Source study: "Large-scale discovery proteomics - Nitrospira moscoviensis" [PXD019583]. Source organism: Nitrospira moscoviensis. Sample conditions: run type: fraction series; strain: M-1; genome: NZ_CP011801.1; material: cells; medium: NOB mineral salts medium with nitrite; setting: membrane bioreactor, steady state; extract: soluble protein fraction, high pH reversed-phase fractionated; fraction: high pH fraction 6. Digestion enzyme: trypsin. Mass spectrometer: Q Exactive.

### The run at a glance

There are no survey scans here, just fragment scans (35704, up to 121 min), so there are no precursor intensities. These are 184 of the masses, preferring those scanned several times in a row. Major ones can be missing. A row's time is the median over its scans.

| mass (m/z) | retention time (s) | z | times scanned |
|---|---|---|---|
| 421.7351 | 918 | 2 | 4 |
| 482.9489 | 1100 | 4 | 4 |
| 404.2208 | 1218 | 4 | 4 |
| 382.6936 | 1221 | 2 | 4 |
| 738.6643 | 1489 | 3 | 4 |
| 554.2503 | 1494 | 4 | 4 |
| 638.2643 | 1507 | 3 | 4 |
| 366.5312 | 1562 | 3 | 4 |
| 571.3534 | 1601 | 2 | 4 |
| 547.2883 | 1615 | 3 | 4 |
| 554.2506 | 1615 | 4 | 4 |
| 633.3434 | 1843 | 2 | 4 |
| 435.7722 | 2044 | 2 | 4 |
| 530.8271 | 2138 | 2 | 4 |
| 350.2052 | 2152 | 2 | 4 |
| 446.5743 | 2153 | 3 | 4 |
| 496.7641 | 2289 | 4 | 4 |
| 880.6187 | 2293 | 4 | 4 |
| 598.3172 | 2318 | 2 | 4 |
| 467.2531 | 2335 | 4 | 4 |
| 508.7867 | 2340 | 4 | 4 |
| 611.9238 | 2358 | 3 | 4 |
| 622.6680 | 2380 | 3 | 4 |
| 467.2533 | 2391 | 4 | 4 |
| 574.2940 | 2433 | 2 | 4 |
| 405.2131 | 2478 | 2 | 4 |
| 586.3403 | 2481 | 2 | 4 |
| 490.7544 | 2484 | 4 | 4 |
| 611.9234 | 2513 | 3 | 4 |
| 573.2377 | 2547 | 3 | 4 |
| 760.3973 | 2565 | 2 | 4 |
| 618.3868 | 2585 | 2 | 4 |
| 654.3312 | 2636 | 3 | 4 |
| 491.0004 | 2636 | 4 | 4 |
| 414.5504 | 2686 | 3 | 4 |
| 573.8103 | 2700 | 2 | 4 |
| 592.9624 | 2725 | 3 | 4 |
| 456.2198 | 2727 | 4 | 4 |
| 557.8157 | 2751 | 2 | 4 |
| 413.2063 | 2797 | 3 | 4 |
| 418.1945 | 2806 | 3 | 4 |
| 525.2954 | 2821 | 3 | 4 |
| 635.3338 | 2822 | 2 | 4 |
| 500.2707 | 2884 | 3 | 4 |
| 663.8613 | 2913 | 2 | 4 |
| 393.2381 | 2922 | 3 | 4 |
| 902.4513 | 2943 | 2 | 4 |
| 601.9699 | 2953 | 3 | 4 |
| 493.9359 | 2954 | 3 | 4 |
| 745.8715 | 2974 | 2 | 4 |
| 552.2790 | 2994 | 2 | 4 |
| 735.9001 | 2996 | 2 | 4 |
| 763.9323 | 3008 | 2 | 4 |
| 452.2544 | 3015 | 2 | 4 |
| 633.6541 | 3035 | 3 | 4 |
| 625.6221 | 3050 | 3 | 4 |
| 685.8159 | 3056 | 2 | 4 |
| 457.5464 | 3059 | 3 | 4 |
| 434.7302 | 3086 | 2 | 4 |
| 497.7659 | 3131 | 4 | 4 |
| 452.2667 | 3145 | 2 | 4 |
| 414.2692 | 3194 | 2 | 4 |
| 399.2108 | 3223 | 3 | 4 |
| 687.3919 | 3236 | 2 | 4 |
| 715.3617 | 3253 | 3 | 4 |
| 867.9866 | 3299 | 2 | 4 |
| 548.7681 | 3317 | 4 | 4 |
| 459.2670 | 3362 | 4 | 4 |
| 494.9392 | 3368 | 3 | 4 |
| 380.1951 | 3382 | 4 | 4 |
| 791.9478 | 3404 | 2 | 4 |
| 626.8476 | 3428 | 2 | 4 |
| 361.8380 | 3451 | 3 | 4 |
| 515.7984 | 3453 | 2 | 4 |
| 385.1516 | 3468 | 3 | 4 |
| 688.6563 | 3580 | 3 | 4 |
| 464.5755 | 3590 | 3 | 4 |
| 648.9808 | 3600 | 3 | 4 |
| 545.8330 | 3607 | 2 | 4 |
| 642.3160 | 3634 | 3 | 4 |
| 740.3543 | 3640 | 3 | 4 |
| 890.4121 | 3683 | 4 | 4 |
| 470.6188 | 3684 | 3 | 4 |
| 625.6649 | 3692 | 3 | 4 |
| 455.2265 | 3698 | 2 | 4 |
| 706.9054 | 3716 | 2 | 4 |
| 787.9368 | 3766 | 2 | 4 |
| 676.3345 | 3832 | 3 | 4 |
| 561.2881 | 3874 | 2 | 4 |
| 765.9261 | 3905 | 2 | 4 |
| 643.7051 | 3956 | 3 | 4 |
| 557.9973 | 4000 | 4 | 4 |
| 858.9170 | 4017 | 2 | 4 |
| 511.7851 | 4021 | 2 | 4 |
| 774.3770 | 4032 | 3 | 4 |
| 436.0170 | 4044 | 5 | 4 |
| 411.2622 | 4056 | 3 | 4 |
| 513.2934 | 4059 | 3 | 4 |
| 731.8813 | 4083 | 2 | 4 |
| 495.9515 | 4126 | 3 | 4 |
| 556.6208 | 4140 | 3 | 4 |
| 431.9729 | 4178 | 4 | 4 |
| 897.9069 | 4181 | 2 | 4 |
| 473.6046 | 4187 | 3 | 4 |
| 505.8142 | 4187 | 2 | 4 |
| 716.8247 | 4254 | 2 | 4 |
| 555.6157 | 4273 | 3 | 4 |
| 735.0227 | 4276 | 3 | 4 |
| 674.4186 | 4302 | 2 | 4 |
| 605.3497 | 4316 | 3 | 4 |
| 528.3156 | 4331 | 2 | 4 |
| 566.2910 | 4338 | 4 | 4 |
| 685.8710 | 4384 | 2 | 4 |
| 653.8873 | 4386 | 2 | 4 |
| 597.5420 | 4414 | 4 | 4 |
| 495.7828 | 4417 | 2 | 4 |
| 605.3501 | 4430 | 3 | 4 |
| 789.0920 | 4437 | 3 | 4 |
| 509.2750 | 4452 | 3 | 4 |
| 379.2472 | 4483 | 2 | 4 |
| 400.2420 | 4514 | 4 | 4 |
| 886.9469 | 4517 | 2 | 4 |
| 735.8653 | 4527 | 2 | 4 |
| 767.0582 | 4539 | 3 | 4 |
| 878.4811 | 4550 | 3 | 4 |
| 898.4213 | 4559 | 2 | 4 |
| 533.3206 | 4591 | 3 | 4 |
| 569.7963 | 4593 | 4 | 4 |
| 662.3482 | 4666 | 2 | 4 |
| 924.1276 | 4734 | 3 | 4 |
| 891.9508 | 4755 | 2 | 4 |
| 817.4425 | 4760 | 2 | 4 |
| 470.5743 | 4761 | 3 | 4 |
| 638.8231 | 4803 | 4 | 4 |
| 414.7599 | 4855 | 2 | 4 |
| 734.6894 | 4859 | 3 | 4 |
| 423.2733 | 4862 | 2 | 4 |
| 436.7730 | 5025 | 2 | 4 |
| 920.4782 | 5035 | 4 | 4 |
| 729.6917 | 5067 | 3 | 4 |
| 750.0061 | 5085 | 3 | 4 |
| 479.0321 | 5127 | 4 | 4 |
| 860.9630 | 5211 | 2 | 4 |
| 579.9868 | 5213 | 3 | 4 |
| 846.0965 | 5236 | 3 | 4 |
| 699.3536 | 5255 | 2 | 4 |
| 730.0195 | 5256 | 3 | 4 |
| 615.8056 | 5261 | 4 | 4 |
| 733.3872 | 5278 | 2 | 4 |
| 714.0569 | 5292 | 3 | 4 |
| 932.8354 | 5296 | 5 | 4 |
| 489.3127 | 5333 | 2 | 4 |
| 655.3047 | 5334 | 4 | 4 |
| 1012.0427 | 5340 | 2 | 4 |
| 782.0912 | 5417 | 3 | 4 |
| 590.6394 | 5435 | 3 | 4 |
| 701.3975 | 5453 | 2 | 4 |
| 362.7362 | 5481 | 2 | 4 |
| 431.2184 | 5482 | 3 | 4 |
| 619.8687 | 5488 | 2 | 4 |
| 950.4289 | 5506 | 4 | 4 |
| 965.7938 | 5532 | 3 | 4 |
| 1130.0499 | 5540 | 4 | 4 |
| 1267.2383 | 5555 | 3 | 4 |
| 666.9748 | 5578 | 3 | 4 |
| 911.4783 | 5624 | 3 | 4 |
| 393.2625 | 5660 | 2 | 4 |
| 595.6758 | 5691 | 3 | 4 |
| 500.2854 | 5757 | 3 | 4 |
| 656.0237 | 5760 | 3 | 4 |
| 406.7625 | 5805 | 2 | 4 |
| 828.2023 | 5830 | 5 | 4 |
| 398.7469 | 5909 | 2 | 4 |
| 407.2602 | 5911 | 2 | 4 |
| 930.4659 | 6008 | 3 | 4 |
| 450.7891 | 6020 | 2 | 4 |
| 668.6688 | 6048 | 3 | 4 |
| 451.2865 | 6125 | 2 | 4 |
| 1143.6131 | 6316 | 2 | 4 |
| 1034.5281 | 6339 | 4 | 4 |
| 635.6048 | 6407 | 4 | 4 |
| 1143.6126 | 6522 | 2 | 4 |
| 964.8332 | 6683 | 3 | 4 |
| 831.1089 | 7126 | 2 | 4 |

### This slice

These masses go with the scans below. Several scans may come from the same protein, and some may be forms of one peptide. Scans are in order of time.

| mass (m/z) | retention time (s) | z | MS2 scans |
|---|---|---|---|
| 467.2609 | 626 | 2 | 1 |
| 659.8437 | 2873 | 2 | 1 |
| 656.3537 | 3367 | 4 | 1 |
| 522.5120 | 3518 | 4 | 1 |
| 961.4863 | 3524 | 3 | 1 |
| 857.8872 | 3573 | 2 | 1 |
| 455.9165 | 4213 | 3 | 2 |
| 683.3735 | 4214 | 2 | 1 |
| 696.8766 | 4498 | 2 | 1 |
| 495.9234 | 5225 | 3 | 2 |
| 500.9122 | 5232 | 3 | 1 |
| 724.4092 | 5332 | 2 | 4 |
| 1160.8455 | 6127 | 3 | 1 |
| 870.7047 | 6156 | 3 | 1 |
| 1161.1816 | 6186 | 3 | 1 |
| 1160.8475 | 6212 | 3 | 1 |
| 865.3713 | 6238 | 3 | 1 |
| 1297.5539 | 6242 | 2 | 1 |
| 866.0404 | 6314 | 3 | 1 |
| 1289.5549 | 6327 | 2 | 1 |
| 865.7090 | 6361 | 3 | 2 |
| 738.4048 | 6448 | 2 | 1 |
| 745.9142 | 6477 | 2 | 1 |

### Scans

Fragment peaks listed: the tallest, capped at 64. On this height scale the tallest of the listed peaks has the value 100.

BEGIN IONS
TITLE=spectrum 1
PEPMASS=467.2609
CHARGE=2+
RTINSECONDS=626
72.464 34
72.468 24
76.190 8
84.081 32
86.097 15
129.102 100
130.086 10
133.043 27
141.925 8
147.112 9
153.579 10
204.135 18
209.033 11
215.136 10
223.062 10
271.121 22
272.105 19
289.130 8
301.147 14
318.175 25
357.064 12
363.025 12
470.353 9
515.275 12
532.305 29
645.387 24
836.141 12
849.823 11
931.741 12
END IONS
Assignments:
y1 +K	147.112
y2 +G	204.135
y3 +N	318.175
y5 +TL	532.305
y6 +I	645.387
b2 +C(+57.02)K	289.130
y1-H2O	129.102
y1-NH3	130.086
y3-NH3	301.147
y5-NH3	515.275
b2-H2O	271.121
b2-NH3	272.105
a1	133.043
int(IT)	215.136
immonium K-NH3	84.081
immonium L/I	86.097
Possible identities:
1) C(+57.02)KITLNGK | almost certain, 99%

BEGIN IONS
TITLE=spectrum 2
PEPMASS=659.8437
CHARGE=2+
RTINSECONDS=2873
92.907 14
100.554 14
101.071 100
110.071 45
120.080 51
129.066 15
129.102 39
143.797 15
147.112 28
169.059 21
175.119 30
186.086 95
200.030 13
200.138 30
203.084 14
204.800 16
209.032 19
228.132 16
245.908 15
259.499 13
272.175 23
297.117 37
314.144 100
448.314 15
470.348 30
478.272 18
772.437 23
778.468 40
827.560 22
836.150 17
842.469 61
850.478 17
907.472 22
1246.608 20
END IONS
Assignments:
y1 +K	147.112
y4 +AM(+15.99)L	478.272
b2 +GQ	186.086
b3 +Q	314.144
y1-H2O	129.102
b2-NH3	169.059
b3-NH3	297.117
immonium Q	101.071
Possible identities:
1) GQQVPM(+15.99)ALAM(+15.99)LK | highly likely, 90%

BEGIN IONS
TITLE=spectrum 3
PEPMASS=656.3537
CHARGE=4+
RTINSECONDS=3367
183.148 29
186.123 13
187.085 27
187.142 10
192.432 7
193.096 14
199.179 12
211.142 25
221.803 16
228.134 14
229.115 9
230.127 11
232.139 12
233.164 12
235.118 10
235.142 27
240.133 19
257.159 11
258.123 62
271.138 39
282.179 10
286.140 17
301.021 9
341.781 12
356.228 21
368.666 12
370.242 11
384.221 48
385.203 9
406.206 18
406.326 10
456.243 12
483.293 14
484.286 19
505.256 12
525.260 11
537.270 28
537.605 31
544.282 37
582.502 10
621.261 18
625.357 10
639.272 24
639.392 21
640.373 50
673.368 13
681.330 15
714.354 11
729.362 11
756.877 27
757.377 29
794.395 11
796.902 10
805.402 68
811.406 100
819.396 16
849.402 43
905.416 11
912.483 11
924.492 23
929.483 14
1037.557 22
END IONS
Assignments:
y6	714.354
y7 +P	811.406
y7 2+	406.206
y7 3+	271.138
y8 +L	924.492
y9 +I	1037.557
y11 2+ +IV	625.357
b2 +VE	229.115
b6	639.272
b7 2+ +P	368.666
b8 +L	849.402
y7-NH3	794.395
b6-H2O	621.261
int(PLA)	282.179
int(GDI)	286.140
Possible identities:
1) VEHDGTPLPLAAGDIVILPHGHAHR | highly likely, 90%

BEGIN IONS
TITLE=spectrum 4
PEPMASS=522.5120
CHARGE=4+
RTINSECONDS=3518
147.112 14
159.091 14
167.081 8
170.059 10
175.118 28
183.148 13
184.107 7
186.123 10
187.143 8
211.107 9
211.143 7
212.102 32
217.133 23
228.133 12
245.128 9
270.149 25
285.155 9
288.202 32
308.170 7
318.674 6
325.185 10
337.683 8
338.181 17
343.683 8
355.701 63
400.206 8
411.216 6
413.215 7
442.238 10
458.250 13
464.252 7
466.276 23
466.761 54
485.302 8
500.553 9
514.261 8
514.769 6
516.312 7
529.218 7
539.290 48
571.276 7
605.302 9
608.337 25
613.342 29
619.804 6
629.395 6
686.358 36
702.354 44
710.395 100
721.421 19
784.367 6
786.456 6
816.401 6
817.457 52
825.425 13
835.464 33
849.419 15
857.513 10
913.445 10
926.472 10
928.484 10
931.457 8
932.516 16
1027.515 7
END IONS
Assignments:
y1 +R	175.118
y2 +Y	338.181
y3 +K	466.276
y4 +F	613.342
y5 +P	710.395
y5 2+	355.701
y6 +D	825.425
y6 2+	413.215
y7 +T	926.472
y8 +T	1027.515
y8 2+	514.261
y9 2+ +N	571.276
y10 2+ +P	619.804
b2 +FP	245.128
b6	686.358
b6 2+	343.683
b7 +Y	849.419
y15-NH3 2+	913.445
a2	217.133
int(VRAD)	442.238
int(PNTTD)	529.218
int(PVRAD)	539.290
int(PVRADY)	702.354
Possible identities:
1) FPVRADYPNTTDPFKYR | almost certain, 99%
Probable co-eluting peptide: LPNIYNALK (2+), giving y1 147.112, b2 211.143, b3 325.185, y5 608.337, y6 721.421, y7 835.464, y8 932.516

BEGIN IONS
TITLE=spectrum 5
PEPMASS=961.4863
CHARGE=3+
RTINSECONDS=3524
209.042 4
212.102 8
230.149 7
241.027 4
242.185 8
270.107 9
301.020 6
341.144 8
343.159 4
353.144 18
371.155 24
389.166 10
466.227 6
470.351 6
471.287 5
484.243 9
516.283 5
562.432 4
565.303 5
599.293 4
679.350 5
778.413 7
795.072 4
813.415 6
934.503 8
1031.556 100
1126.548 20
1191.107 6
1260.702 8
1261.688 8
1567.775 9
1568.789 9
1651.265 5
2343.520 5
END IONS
Assignments:
y4	565.303
y5 +N	679.350
y6 +V	778.413
y8 +GV	934.503
y9 +P	1031.556
y9 2+	516.283
y11 +TK	1260.702
y13 +C(+57.02)F	1567.775
y20 2+	1126.548
b4	389.166
b3-H2O	270.107
b4-H2O	371.155
b5-H2O	484.243
b12-H2O 2+	599.293
int(PN)	212.102
int(TK)	230.149
int(IK)	242.185
int(PNE)	341.144
y13 13C	1568.789
Possible identities:
1) ESATIKPNESASVC(+57.02)FTKPGVVNYNLR as its M+1 isotope | highly likely, 90%

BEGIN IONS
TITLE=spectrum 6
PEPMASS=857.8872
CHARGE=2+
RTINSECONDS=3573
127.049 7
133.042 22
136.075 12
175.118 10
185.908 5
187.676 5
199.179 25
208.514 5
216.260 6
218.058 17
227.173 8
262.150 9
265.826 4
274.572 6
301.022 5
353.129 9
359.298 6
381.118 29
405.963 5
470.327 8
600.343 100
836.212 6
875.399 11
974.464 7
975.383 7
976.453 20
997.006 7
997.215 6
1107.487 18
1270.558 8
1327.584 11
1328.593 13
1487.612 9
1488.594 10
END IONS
Assignments:
y1 +R	175.118
y2 +S	262.150
y5 +PQL	600.343
y7 +C(+57.02)D	875.399
y8 +T	976.453
y9 +M	1107.487
y10 +Y	1270.558
y11 +G	1327.584
y12 +C(+57.02)	1487.612
b2 +LI	227.173
a2	199.179
int(C(+57.02)G)	218.058
int(C(+57.02)GY)	381.118
immonium C(cam)	133.042
immonium Y	136.075
y11 13C	1328.593
Possible identities:
1) LIC(+57.02)GYMTC(+57.02)DPQLSR as its M+1 isotope | almost certain, 99%

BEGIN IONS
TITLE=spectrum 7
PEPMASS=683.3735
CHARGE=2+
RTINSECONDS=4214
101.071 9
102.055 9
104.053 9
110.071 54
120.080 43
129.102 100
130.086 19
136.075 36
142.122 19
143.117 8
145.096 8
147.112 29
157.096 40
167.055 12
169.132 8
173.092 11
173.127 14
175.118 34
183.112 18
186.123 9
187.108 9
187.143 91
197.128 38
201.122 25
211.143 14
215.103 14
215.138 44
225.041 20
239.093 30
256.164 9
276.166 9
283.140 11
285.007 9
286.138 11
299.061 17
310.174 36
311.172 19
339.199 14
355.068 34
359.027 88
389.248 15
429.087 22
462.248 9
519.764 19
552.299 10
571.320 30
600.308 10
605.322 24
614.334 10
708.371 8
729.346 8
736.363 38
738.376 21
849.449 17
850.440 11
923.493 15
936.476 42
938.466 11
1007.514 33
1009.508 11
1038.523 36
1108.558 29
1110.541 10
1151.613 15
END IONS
Assignments:
y1 +K	147.112
y2 +Y	310.174
y4 +LE	552.299
y5 +W	738.376
y7 +GK	923.493
y7 2+	462.248
y8 +N(+0.98)	1038.523
y8 2+	519.764
y9 +L	1151.613
b2 +IT	215.138
y1-H2O	129.102
y1-NH3	130.086
y6-NH3	849.449
b2-H2O	197.128
a2	187.143
int(LN(+0.98)G)	286.138
immonium E	102.055
immonium Y	136.075
Possible identities:
1) ITLN(+0.98)GKWLEYK | almost certain, 99%

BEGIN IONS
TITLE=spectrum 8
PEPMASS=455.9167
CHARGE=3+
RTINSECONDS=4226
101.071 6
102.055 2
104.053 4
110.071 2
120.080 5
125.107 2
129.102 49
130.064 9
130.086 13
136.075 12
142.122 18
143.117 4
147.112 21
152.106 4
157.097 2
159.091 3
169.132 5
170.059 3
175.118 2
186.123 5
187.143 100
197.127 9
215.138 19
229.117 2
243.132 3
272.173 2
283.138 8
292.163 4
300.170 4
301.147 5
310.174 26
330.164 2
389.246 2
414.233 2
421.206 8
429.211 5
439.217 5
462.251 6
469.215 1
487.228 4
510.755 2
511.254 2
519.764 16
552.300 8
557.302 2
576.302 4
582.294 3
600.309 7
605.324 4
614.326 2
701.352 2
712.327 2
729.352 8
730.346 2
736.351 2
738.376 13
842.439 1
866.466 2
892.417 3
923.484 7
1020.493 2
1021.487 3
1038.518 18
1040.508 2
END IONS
Same neutral mass as scan 7, at another charge and at about the same time. The peaks in common include that scan's b2, y1, y2, y4, y5, y7 2+, y8 and y8 2+.
Assignments:
y1 +K	147.112
y2 +Y	310.174
y3 +E	439.217
y4 +L	552.300
y5 +W	738.376
y6 +K	866.466
y7 2+ +G	462.251
y8 +N(+0.98)	1038.518
y8 2+	519.764
y9 2+ +L	576.302
b2 +IT	215.138
y1-H2O	129.102
y1-NH3	130.086
y2-H2O	292.163
y3-H2O	421.206
y8-NH3	1021.487
y8-H2O 2+	510.755
y8-NH3 2+	511.254
b2-H2O	197.127
a2	187.143
int(GK)	186.123
int(LN(+0.98))	229.117
int(LE)	243.132
int(WL-CO)	272.173
int(WL)	300.170
int(N(+0.98)GK)	301.147
int(TLN(+0.98))	330.164
int(LN(+0.98)GK)	414.233
int(WLE)	429.211
int(N(+0.98)GKW)	487.228
int(KWLE)	557.302
immonium E	102.055
immonium Y	136.075
immonium W	159.091
Possible identities:
1) ITLN(+0.98)GKWLEYK | almost certain, 99%

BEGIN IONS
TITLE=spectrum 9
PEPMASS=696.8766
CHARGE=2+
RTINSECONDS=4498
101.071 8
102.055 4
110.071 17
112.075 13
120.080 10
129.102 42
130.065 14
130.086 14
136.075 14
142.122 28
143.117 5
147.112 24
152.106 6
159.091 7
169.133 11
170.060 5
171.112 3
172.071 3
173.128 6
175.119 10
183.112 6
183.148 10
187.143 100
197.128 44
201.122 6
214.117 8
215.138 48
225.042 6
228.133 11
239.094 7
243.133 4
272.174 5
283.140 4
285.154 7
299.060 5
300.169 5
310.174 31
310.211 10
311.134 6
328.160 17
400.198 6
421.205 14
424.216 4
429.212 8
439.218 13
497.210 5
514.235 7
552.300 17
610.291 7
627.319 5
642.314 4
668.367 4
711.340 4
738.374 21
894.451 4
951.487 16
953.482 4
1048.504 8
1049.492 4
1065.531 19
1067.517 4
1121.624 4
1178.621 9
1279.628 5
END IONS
Compared with scan 7, this peptide measures about 27.01 Da heavier. Recurring here: that scan's b2, y1, y2, y4 and y5. Shifted by that mass: scan 7's y8 to 1065.531, y9 to 1178.621.
Assignments:
y1 +K	147.112
y2 +Y	310.174
y3 +E	439.218
y4 +L	552.300
y5 +W	738.374
y7 +GK(+27.99)	951.487
y8 +N	1065.531
y9 +L	1178.621
b2 +IT	215.138
y1-H2O	129.102
y1-NH3	130.086
y3-H2O	421.205
y8-NH3	1048.504
b2-H2O	197.128
b3-H2O	310.211
a2	187.143
int(NG)	172.071
int(GK(+27.99))	214.117
int(LN)	228.133
int(LE)	243.133
int(WL-CO)	272.174
int(LNG)	285.154
int(WL)	300.169
int(NGK(+27.99))	328.160
int(GK(+27.99)W)	400.198
int(WLE)	429.212
int(NGK(+27.99)W)	514.235
immonium E	102.055
immonium Y	136.075
immonium W	159.091
Possible identities:
1) ITLNGK(+27.99)WLEYK | highly likely, 90%

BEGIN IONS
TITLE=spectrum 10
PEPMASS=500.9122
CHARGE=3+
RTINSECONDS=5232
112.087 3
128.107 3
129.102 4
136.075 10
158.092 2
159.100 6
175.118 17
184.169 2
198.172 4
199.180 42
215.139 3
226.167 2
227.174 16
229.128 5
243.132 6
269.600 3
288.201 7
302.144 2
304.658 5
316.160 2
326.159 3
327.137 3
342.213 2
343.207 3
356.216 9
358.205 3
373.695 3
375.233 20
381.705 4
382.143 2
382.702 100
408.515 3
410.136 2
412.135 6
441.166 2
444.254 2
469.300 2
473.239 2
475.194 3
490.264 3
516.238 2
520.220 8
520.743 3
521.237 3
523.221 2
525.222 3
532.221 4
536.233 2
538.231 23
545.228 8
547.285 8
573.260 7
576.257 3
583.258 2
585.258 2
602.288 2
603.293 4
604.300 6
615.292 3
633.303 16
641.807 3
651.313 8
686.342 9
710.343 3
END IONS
Assignments: -
Possible identities: not identified

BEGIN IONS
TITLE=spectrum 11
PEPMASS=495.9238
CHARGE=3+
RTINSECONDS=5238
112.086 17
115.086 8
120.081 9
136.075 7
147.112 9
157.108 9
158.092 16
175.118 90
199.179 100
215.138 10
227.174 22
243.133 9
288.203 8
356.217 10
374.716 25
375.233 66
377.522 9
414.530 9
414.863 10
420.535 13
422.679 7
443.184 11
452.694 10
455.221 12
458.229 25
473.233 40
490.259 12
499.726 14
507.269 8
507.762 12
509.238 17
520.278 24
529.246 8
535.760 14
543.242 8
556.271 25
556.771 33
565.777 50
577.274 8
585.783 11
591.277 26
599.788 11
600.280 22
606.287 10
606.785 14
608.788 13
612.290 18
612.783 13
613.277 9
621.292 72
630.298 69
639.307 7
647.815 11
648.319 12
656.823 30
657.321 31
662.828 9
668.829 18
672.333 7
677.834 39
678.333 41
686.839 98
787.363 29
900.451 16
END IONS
Assignments:
y1 +R	175.118
y2 +L	288.203
y3 +S	375.233
y8 2+	452.694
y9 2+ +I	509.238
y10 2+ +I	565.777
y10 3+	377.522
y11 2+ +E	630.298
y11 3+	420.535
y12 2+ +L	686.839
y12 3+	458.229
b2 +LL	227.174
b3 +E	356.217
y1-H2O	157.108
y1-NH3	158.092
y10-H2O 2+	556.771
y11-H2O 2+	621.292
y12-H2O 2+	677.834
y12-NH3 2+	678.333
a2	199.179
int(LE-CO)	215.138
int(LE)	243.133
immonium R-NH3	112.086
immonium Y	136.075
Possible identities:
1) LLEIIGVYGDSLR plus a calcium ion in place of two protons (+37.947 Da), site not determined | highly likely, 90%

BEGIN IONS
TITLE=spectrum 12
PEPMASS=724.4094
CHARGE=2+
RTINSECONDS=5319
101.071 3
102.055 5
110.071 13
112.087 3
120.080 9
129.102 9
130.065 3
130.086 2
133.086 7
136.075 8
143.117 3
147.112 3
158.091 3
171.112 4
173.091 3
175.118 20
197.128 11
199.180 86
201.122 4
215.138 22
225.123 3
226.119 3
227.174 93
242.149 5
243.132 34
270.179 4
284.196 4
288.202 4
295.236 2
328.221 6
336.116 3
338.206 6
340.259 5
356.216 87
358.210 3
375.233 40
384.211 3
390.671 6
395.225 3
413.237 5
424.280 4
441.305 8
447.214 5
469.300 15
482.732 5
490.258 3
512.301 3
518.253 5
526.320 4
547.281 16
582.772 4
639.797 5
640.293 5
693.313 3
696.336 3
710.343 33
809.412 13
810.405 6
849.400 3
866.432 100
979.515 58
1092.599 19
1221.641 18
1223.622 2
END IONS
Relative to scan 11, this peptide measures about 37.95 Da lighter. Recurring here: that scan's b2, b3, y1, y2 and y3.
Assignments:
y1 +R	175.118
y2 +L	288.202
y3 +S	375.233
y4 +D	490.258
y5 +G	547.281
y6 +Y	710.343
y7 +V	809.412
y8 +G	866.432
y9 +I	979.515
y10 +I	1092.599
y11 +E	1221.641
b2 +LL	227.174
b3 +E	356.216
b4 +I	469.300
y1-NH3	158.091
y3-NH3	358.210
y6-NH3	693.313
y8-NH3	849.400
b3-H2O	338.206
a2	199.180
a3	328.221
a4	441.305
int(IG-CO)	143.117
int(IG)	171.112
int(SL)	201.122
int(LE-CO)	215.138
int(LE-H2O)	225.123
int(LE)	243.132
int(IGV)	270.179
int(IIG)	284.196
int(YGD)	336.116
int(EIIG)	413.237
immonium E	102.055
immonium R-NH3	112.087
immonium Y	136.075
Possible identities:
1) LLEIIGVYGDSLR | almost certain, 99%

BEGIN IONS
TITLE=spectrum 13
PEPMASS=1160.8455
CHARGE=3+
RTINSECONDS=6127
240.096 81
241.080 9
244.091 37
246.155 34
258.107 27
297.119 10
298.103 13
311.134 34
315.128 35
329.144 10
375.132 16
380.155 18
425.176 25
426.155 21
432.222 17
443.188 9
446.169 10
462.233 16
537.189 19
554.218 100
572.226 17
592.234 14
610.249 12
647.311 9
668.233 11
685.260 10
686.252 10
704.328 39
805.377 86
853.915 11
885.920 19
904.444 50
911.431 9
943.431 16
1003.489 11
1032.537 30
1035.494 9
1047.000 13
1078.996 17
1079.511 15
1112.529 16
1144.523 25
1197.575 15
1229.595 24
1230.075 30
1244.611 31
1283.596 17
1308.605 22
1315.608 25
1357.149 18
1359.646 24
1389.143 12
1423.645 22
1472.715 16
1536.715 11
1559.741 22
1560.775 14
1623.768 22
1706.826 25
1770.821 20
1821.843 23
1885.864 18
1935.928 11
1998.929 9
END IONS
Assignments:
y2 +AR	246.155
y4 +GE	432.222
y6 +SQ	647.311
y7 +G	704.328
y8 +T	805.377
y9 +V	904.444
y10 +K	1032.537
y12 +M(+15.99)E	1308.605
y13 +D	1423.645
y14 +L	1536.715
y15 +S	1623.768
y16 +F	1770.821
y16 2+	885.920
y17 +D	1885.864
y17 2+	943.431
y18 +I	1998.929
y19 2+ +A	1035.494
y20 2+ +S	1078.996
y21 2+ +M	1144.523
y23 2+ +GI	1229.595
y25 2+ +GD	1315.608
y26 2+ +F	1389.143
b2 +EQ	258.107
b3 +A	329.144
b4 +N	443.188
b5 +E	572.226
y12-CH4SO	1244.611
y13-CH4SO	1359.646
y16-CH4SO	1706.826
y16-CH4SO 2+	853.915
y17-CH4SO 2+	911.431
y19-CH4SO 2+	1003.489
y21-CH4SO 2+	1112.529
y23-CH4SO 2+	1197.575
y25-CH4SO 2+	1283.596
b2-H2O	240.096
b2-NH3	241.080
b3-H2O	311.134
b4-H2O	425.176
b4-NH3	426.155
b5-H2O	554.218
b6-H2O	685.260
b6-NH3	686.252
int(NE)	244.091
int(ANE-H2O)	297.119
int(ANE)	315.128
int(NEM)	375.132
int(ANEM)	446.169
Possible identities:
1) EQANEMFGDGIMSAIDFSLDM(+15.99)EKVTGSQGEAR as its M+1 isotope | almost certain, 99%

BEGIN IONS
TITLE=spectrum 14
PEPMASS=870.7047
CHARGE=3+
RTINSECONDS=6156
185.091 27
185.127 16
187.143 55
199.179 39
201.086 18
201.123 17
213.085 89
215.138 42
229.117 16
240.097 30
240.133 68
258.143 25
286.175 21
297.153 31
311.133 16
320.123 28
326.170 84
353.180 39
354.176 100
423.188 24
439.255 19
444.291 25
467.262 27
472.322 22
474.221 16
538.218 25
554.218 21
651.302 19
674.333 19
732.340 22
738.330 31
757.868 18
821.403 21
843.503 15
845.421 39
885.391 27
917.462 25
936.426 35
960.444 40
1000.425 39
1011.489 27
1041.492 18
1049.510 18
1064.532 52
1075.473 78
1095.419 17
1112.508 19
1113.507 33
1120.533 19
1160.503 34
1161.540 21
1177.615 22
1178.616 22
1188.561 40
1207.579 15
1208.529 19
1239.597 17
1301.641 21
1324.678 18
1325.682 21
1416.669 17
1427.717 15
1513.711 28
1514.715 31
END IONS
Assignments:
y3 +M(+15.99)EK	423.188
y4 +D	538.218
y5 +L	651.302
y6 +S	738.330
y7 +F	885.391
y8 +D	1000.425
y9 +I	1113.507
y2-H2O	258.143
y4-CH4SO	474.221
y6-CH4SO	674.333
y7-CH4SO	821.403
y8-CH4SO	936.426
y9-CH4SO	1049.510
y11-CH4SO	1207.579
b2-H2O	240.097
b3-H2O	311.133
b5-H2O	554.218
int(FGD)	320.123
Possible identities:
1) EQANEMFGDGIM(+15.99)SAIDFSLDM(+15.99)EK | about even, 50%
2) EQANEM(+15.99)FGDGIMSAIDFSLDM(+15.99)EK | less likely, 35%

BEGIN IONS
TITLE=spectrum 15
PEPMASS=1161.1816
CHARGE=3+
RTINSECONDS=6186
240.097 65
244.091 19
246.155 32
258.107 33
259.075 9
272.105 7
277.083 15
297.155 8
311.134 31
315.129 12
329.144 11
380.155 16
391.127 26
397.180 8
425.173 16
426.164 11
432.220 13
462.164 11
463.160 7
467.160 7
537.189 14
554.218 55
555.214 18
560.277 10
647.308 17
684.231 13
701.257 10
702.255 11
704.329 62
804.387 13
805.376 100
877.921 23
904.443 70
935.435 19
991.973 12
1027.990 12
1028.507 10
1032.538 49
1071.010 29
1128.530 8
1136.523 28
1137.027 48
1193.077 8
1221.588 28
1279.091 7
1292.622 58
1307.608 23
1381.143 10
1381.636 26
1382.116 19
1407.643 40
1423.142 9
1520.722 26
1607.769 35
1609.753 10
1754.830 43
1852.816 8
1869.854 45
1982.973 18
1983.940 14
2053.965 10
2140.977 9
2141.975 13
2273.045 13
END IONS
Assignments:
y2 +AR	246.155
y4 +GE	432.220
y5 +Q	560.277
y6 +S	647.308
y7 +G	704.329
y8 +T	805.376
y9 +V	904.443
y10 +K	1032.538
y12 +ME	1292.622
y13 +D	1407.643
y14 +L	1520.722
y15 +S	1607.769
y15 2+	804.387
y16 +F	1754.830
y16 2+	877.921
y17 +D	1869.854
y17 2+	935.435
y18 2+ +I	991.973
y19 +A	2053.965
y20 2+ +S	1071.010
y21 2+ +M	1136.523
y22 2+ +I	1193.077
y23 2+ +G	1221.588
y24 2+ +D	1279.091
y25 2+ +G	1307.608
y26 2+ +F	1381.143
b2 +EQ	258.107
b3 +A	329.144
y17-NH3	1852.816
b2-H2O	240.097
b3-H2O	311.134
b4-H2O	425.173
b4-NH3	426.164
b5-H2O	554.218
b6-H2O	701.257
int(NE)	244.091
int(EM(+15.99)-H2O)	259.075
int(EM(+15.99))	277.083
int(ANE)	315.129
int(NEM(+15.99))	391.127
int(ANEM(+15.99))	462.164
int(M(+15.99)FGD)	467.160
b6-H2O 13C	702.255
y21 2+ 13C	1137.027
y26 2+ 13C	1381.636
Possible identities:
1) EQANEM(+15.99)FGDGIMSAIDFSLDMEKVTGSQGEAR as its M+2 isotope | almost certain, 99%

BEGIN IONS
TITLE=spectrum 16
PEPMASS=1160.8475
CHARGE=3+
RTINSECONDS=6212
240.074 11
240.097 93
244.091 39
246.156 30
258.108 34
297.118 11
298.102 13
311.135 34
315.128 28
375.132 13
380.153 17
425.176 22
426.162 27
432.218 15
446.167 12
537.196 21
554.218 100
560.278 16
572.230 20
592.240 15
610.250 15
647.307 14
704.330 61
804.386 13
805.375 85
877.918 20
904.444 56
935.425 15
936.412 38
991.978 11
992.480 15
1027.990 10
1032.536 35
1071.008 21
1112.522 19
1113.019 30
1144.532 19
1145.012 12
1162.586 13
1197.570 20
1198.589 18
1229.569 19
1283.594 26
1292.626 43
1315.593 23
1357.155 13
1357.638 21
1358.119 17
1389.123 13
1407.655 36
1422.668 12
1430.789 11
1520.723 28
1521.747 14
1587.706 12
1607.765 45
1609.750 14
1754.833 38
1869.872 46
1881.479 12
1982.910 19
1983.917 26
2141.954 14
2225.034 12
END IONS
Assignments:
y2 +AR	246.156
y4 +GE	432.218
y5 +Q	560.278
y6 +S	647.307
y7 +G	704.330
y8 +T	805.375
y9 +V	904.444
y10 +K	1032.536
y12 +ME	1292.626
y13 +D	1407.655
y14 +L	1520.723
y15 +S	1607.765
y15 2+	804.386
y16 +F	1754.833
y16 2+	877.918
y17 +D	1869.872
y17 2+	935.425
y18 2+ +I	991.978
y20 2+ +SA	1071.008
y21 2+ +M(+15.99)	1144.532
y23 2+ +GI	1229.569
y25 2+ +GD	1315.593
y26 2+ +F	1389.123
b2 +EQ	258.108
b5 +ANE	572.230
y21-CH4SO 2+	1112.522
b2-H2O	240.097
b3-H2O	311.135
b4-H2O	425.176
b4-NH3	426.162
b5-H2O	554.218
int(NE)	244.091
int(ANE-H2O)	297.118
int(ANE)	315.128
int(NEM)	375.132
int(ANEM)	446.167
y18 2+ 13C	992.480
y21-CH4SO 2+ 13C	1113.019
Possible identities:
1) EQANEMFGDGIM(+15.99)SAIDFSLDMEKVTGSQGEAR as its M+1 isotope | almost certain, 99%

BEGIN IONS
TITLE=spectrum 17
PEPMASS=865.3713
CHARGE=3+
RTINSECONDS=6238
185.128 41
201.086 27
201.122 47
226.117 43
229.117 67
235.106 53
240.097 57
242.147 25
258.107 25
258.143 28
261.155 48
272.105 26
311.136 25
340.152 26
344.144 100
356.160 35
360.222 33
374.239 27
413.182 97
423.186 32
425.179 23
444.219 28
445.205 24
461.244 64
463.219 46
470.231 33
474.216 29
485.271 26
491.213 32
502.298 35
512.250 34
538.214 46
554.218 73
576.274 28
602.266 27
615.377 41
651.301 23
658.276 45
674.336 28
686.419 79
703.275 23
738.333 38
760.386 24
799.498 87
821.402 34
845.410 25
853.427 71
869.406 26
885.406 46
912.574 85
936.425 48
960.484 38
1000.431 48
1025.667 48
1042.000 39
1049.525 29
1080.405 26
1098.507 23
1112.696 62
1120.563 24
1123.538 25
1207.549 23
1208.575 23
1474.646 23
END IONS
Assignments:
y3 +M(+15.99)EK	423.186
y4 +D	538.214
y5 +L	651.301
y6 +S	738.333
y7 +F	885.406
y8 +D	1000.431
b2 +EQ	258.107
b6	703.275
y2-H2O	258.143
y4-CH4SO	474.216
y6-CH4SO	674.336
y7-CH4SO	821.402
y8-CH4SO	936.425
b2-H2O	240.097
b3-H2O	311.136
b4-H2O	425.179
b5-H2O	554.218
Possible identities:
1) EQANEMFGDGIMSAIDFSLDM(+15.99)EK | highly likely, 90%

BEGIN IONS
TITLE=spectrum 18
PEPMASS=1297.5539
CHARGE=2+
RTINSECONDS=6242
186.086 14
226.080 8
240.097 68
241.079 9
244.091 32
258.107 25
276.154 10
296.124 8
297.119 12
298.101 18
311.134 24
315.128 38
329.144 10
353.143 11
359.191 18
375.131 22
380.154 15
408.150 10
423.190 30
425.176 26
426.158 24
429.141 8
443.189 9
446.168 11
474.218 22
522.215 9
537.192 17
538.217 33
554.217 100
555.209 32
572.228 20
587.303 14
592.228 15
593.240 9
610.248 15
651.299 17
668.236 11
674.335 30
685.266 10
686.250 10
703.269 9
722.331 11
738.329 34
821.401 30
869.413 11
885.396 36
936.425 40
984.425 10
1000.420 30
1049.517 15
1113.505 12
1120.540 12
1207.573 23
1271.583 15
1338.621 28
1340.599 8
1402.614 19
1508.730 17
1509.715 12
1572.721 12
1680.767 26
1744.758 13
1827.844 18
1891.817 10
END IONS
Same neutral mass as scan 17, in a different charge state and at about the same time. The peaks in common include that scan's b2, b6, y3, y4, y5, y6, y7 and y8.
Assignments:
y2 +EK	276.154
y3 +M(+15.99)	423.190
y4 +D	538.217
y5 +L	651.299
y6 +S	738.329
y7 +F	885.396
y8 +D	1000.420
y9 +I	1113.505
y11 +SA	1271.583
y12 +M	1402.614
y14 +GI	1572.721
y16 +GD	1744.758
y17 +F	1891.817
b2 +EQ	258.107
b3 +A	329.144
b4 +N	443.189
b5 +E	572.228
b6 +M	703.269
y3-CH4SO	359.191
y4-CH4SO	474.218
y5-CH4SO	587.303
y6-CH4SO	674.335
y7-CH4SO	821.401
y8-CH4SO	936.425
y10-CH4SO	1120.540
y11-CH4SO	1207.573
y12-CH4SO	1338.621
y14-CH4SO	1508.730
y16-CH4SO	1680.767
y17-CH4SO	1827.844
b2-H2O	240.097
b2-NH3	241.079
b3-H2O	311.134
b4-H2O	425.176
b4-NH3	426.158
b5-H2O	554.217
b6-H2O	685.266
b6-NH3	686.250
int(AN)	186.086
int(NE-H2O)	226.080
int(NE)	244.091
int(ANE-H2O)	297.119
int(ANE)	315.128
int(NEM)	375.131
int(ANEM)	446.168
Possible identities:
1) EQANEMFGDGIMSAIDFSLDM(+15.99)EK | almost certain, 99%

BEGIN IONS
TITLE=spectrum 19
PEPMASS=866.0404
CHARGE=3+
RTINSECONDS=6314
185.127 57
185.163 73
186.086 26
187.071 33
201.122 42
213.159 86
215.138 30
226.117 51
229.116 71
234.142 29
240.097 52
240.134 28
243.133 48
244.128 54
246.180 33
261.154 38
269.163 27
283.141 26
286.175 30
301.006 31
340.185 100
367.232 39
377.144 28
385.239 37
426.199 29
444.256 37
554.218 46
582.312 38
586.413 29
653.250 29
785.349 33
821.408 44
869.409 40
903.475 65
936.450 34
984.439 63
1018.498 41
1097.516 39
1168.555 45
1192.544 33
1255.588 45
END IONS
Assignments:
y7	869.409
y8 +D	984.439
y9 +I	1097.516
y10 +A	1168.555
y11 +S	1255.588
y7-H2O 2+	426.199
b2-H2O	240.097
b5-H2O	554.218
int(FGDG)	377.144
Possible identities:
1) EQANEM(+15.99)FGDGIMSAIDFSLDMEK as its M+2 isotope | less likely, 35%
2) EQANEMFGDGIM(+15.99)SAIDFSLDMEK as its M+2 isotope | less likely, 25%
3) something unlisted | about even, 40%

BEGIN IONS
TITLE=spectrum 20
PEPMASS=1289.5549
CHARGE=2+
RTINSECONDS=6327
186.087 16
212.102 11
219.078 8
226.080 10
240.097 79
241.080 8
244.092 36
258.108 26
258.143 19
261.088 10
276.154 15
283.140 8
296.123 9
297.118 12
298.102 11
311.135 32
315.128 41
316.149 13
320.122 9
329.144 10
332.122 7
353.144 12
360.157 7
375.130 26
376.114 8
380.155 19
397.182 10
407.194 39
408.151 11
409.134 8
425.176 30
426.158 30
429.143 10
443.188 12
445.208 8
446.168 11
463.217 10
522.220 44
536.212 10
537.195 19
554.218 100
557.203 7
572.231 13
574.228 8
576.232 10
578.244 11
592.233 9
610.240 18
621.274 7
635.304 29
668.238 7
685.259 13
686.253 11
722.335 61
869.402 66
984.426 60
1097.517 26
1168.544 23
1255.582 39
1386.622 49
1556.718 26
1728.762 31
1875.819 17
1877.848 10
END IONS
Compared with scan 17, this peptide measures about 16.00 Da lighter. Shared peaks include scan 17's b2. Shifted by that mass: that scan's y3 to 407.194, y4 to 522.220, y5 to 635.304, y6 to 722.335, y7 to 869.402.
Assignments:
y2 +EK	276.154
y3 +M	407.194
y4 +D	522.220
y5 +L	635.304
y6 +S	722.335
y7 +F	869.402
y8 +D	984.426
y9 +I	1097.517
y10 +A	1168.544
y11 +S	1255.582
y12 +M	1386.622
y14 +GI	1556.718
y16 +GD	1728.762
y17 +F	1875.819
b2 +EQ	258.108
b3 +A	329.144
b4 +N	443.188
b5 +E	572.231
y2-H2O	258.143
b2-H2O	240.097
b2-NH3	241.080
b3-H2O	311.135
b4-H2O	425.176
b4-NH3	426.158
b5-H2O	554.218
b6-H2O	685.259
int(AN)	186.087
int(MS)	219.078
int(NE-H2O)	226.080
int(NE)	244.092
int(EM)	261.088
int(ANE-H2O)	297.118
int(ANE)	315.128
int(SLD)	316.149
int(FGD)	320.122
int(LDM)	360.157
int(NEM)	375.130
int(DME)	376.114
int(ANEM)	446.168
int(IDFS)	463.217
Possible identities:
1) EQANEMFGDGIMSAIDFSLDMEK | almost certain, 99%

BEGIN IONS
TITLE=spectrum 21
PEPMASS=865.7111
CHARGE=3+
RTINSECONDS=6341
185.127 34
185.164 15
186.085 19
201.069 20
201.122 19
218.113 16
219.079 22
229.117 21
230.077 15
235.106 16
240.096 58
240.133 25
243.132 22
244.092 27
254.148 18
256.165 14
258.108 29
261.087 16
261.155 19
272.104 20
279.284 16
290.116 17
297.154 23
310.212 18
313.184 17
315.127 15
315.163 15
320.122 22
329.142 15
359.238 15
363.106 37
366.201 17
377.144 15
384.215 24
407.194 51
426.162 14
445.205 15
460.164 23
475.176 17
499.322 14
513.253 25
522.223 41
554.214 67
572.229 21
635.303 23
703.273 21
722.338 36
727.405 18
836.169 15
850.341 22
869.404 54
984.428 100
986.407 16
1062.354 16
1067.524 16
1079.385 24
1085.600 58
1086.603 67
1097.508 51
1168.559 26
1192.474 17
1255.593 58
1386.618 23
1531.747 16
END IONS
Assignments:
y3 +MEK	407.194
y4 +D	522.223
y5 +L	635.303
y6 +S	722.338
y7 +F	869.404
y8 +D	984.428
y9 +I	1097.508
y10 +A	1168.559
y11 +S	1255.593
b2 +EQ	258.108
b3 +A	329.142
b5 +NE	572.229
b6 +M	703.273
b7 +F	850.341
b11	1192.474
b2-H2O	240.096
b4-NH3	426.162
b5-H2O	554.214
int(AI)	185.127
int(AN)	186.085
int(SL)	201.122
int(ID)	229.117
int(GDG)	230.077
int(FS)	235.106
int(NE)	244.092
int(ANE)	315.127
int(FGD)	320.122
int(FGDG)	377.144
Possible identities:
1) EQANEMFGDGIM(+15.99)SAIDFSLDMEK as its M+1 isotope | more likely than not, 75%
2) EQANEM(+15.99)FGDGIMSAIDFSLDMEK as its M+1 isotope | less likely, 10%

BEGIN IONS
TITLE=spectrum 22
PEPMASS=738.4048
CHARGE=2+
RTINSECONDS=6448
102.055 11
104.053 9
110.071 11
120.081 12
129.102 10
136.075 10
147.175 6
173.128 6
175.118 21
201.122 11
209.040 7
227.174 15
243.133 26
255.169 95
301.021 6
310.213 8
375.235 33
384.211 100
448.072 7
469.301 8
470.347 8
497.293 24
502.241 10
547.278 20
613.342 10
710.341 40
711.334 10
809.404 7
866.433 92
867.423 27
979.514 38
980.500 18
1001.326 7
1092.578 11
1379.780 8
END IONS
Compared with scan 12, the neutral mass is about 27.99 Da heavier. The peaks in common include scan 12's y1, y3, y5, y6, y7, y8 and y9. Moved by the same mass: that scan's b2 to 255.169, b3 to 384.211, b4 to 497.293.
Assignments:
y1 +R	175.118
y3 +SL	375.235
y5 +GD	547.278
y6 +Y	710.341
y7 +V	809.404
y8 +G	866.433
y9 +I	979.514
b2 +(+27.99)-LL	255.169
b3 +E	384.211
b4 +I	497.293
a2	227.174
a4	469.301
int(SL-CO)	173.128
int(SL)	201.122
int(LE)	243.133
immonium E	102.055
immonium Y	136.075
Possible identities:
1) (+27.99)-LLEIIGVYGDSLR | highly likely, 85%
2) something unlisted | less likely, 15%

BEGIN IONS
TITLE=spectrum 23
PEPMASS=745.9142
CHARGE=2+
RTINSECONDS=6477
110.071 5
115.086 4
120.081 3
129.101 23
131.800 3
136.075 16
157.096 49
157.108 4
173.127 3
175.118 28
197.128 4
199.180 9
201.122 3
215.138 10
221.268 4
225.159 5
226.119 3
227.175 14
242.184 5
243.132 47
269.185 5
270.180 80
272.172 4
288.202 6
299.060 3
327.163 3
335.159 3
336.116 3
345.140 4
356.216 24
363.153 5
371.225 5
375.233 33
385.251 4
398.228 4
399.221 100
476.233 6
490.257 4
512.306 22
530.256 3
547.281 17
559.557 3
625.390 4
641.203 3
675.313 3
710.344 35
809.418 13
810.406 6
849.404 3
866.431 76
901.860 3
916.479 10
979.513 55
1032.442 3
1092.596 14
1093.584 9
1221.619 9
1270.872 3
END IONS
Against scan 12, the neutral mass is about 43.01 Da heavier. Shared peaks include scan 12's y3, y4, y5, y6, y7, y8, y9 and y10. Shifted by that mass: that scan's b2 to 270.180, b3 to 399.221, b4 to 512.306.
Assignments:
y1 +R	175.118
y2 +L	288.202
y3 +S	375.233
y4 +D	490.257
y5 +G	547.281
y6 +Y	710.344
y7 +V	809.418
y8 +G	866.431
y9 +I	979.513
y10 +I	1092.596
b1 +(+43.01)-L	157.096
b2 +L	270.180
b3 +E	399.221
b4 +I	512.306
b5 +I	625.390
y1-H2O	157.108
y5-NH3	530.256
y8-NH3	849.404
a1	129.101
a2	242.184
a3	371.225
int(SL-CO)	173.127
int(II-CO)	199.180
int(SL)	201.122
int(LE-CO)	215.138
int(II)	227.175
int(LE)	243.132
int(YGD)	336.116
int(LEI)	356.216
immonium Y	136.075
Possible identities:
1) (+43.01)-LLEIIGVYGDSLR | highly likely, 90%

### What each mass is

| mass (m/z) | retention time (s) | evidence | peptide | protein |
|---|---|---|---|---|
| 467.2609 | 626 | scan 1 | C(+57.02)KITLNGK | cynS |
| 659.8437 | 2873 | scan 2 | GQQVPM(+15.99)ALAM(+15.99)LK | rplV |
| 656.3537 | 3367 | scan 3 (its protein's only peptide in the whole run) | VEHDGTPLPLAAGDIVILPHGHAHR | Transcriptional regulator, AraC family (A0A0K2GB84) (rests on one peptide) |
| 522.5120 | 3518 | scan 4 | FPVRADYPNTTDPFKYR | cynS |
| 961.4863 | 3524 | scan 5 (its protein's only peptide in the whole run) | ESATIKPNESASVC(+57.02)FTKPGVVNYNLR as its M+1 isotope | EfeO-type cupredoxin-like domain-containing protein (A0A0K2GH47) (rests on one peptide) |
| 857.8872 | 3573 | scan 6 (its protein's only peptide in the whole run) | LIC(+57.02)GYMTC(+57.02)DPQLSR as its M+1 isotope | Transcriptional regulator, AraC family (A0A0K2GB84) (rests on one peptide) |
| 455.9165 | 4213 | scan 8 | ITLN(+0.98)GKWLEYK | cynS |
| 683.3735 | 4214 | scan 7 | ITLN(+0.98)GKWLEYK | cynS |
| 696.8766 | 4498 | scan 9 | ITLNGK(+27.99)WLEYK | cynS |
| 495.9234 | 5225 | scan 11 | LLEIIGVYGDSLR with a calcium ion in place of two protons (+37.947 Da); the site is not settled | cynS |
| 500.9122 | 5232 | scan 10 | unknown | - |
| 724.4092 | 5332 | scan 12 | LLEIIGVYGDSLR | cynS |
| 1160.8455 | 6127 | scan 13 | EQANEMFGDGIMSAIDFSLDM(+15.99)EKVTGSQGEAR as its M+1 isotope | cynS |
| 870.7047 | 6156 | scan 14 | EQANEMFGDGIM(+15.99)SAIDFSLDM(+15.99)EK (site uncertain) | cynS |
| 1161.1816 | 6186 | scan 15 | EQANEM(+15.99)FGDGIMSAIDFSLDMEKVTGSQGEAR as its M+2 isotope | cynS |
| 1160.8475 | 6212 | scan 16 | EQANEMFGDGIM(+15.99)SAIDFSLDMEKVTGSQGEAR as its M+1 isotope | cynS |
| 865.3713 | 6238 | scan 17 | EQANEMFGDGIMSAIDFSLDM(+15.99)EK | cynS |
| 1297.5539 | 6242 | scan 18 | EQANEMFGDGIMSAIDFSLDM(+15.99)EK | cynS |
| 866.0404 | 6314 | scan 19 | EQANEM(+15.99)FGDGIMSAIDFSLDMEK as its M+2 isotope (only a guess) | cynS, if the peptide is right |
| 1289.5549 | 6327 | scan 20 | EQANEMFGDGIMSAIDFSLDMEK | cynS |
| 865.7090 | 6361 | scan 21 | EQANEMFGDGIM(+15.99)SAIDFSLDMEK as its M+1 isotope (site uncertain) | cynS |
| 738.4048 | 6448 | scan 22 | (+27.99)-LLEIIGVYGDSLR | cynS |
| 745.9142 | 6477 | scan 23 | (+43.01)-LLEIIGVYGDSLR | cynS |

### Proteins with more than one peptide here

- Scans 1, 4, 7, 8, 9, 11, 12, 13, 14, 15, 16, 17, 18, 20, 21, 22 and 23: 6 peptides of Cyanate hydratase (cynS, A0A0K2GAS4). These scans cover residues 70-144 of its 146 residues. Scan 19 may belong here too.
- Scans 3 and 6: 2 peptides of Transcriptional regulator, AraC family (NITMOv2_1714, A0A0K2GB84). These scans cover residues 63-87 and 125-138 of its 339 residues.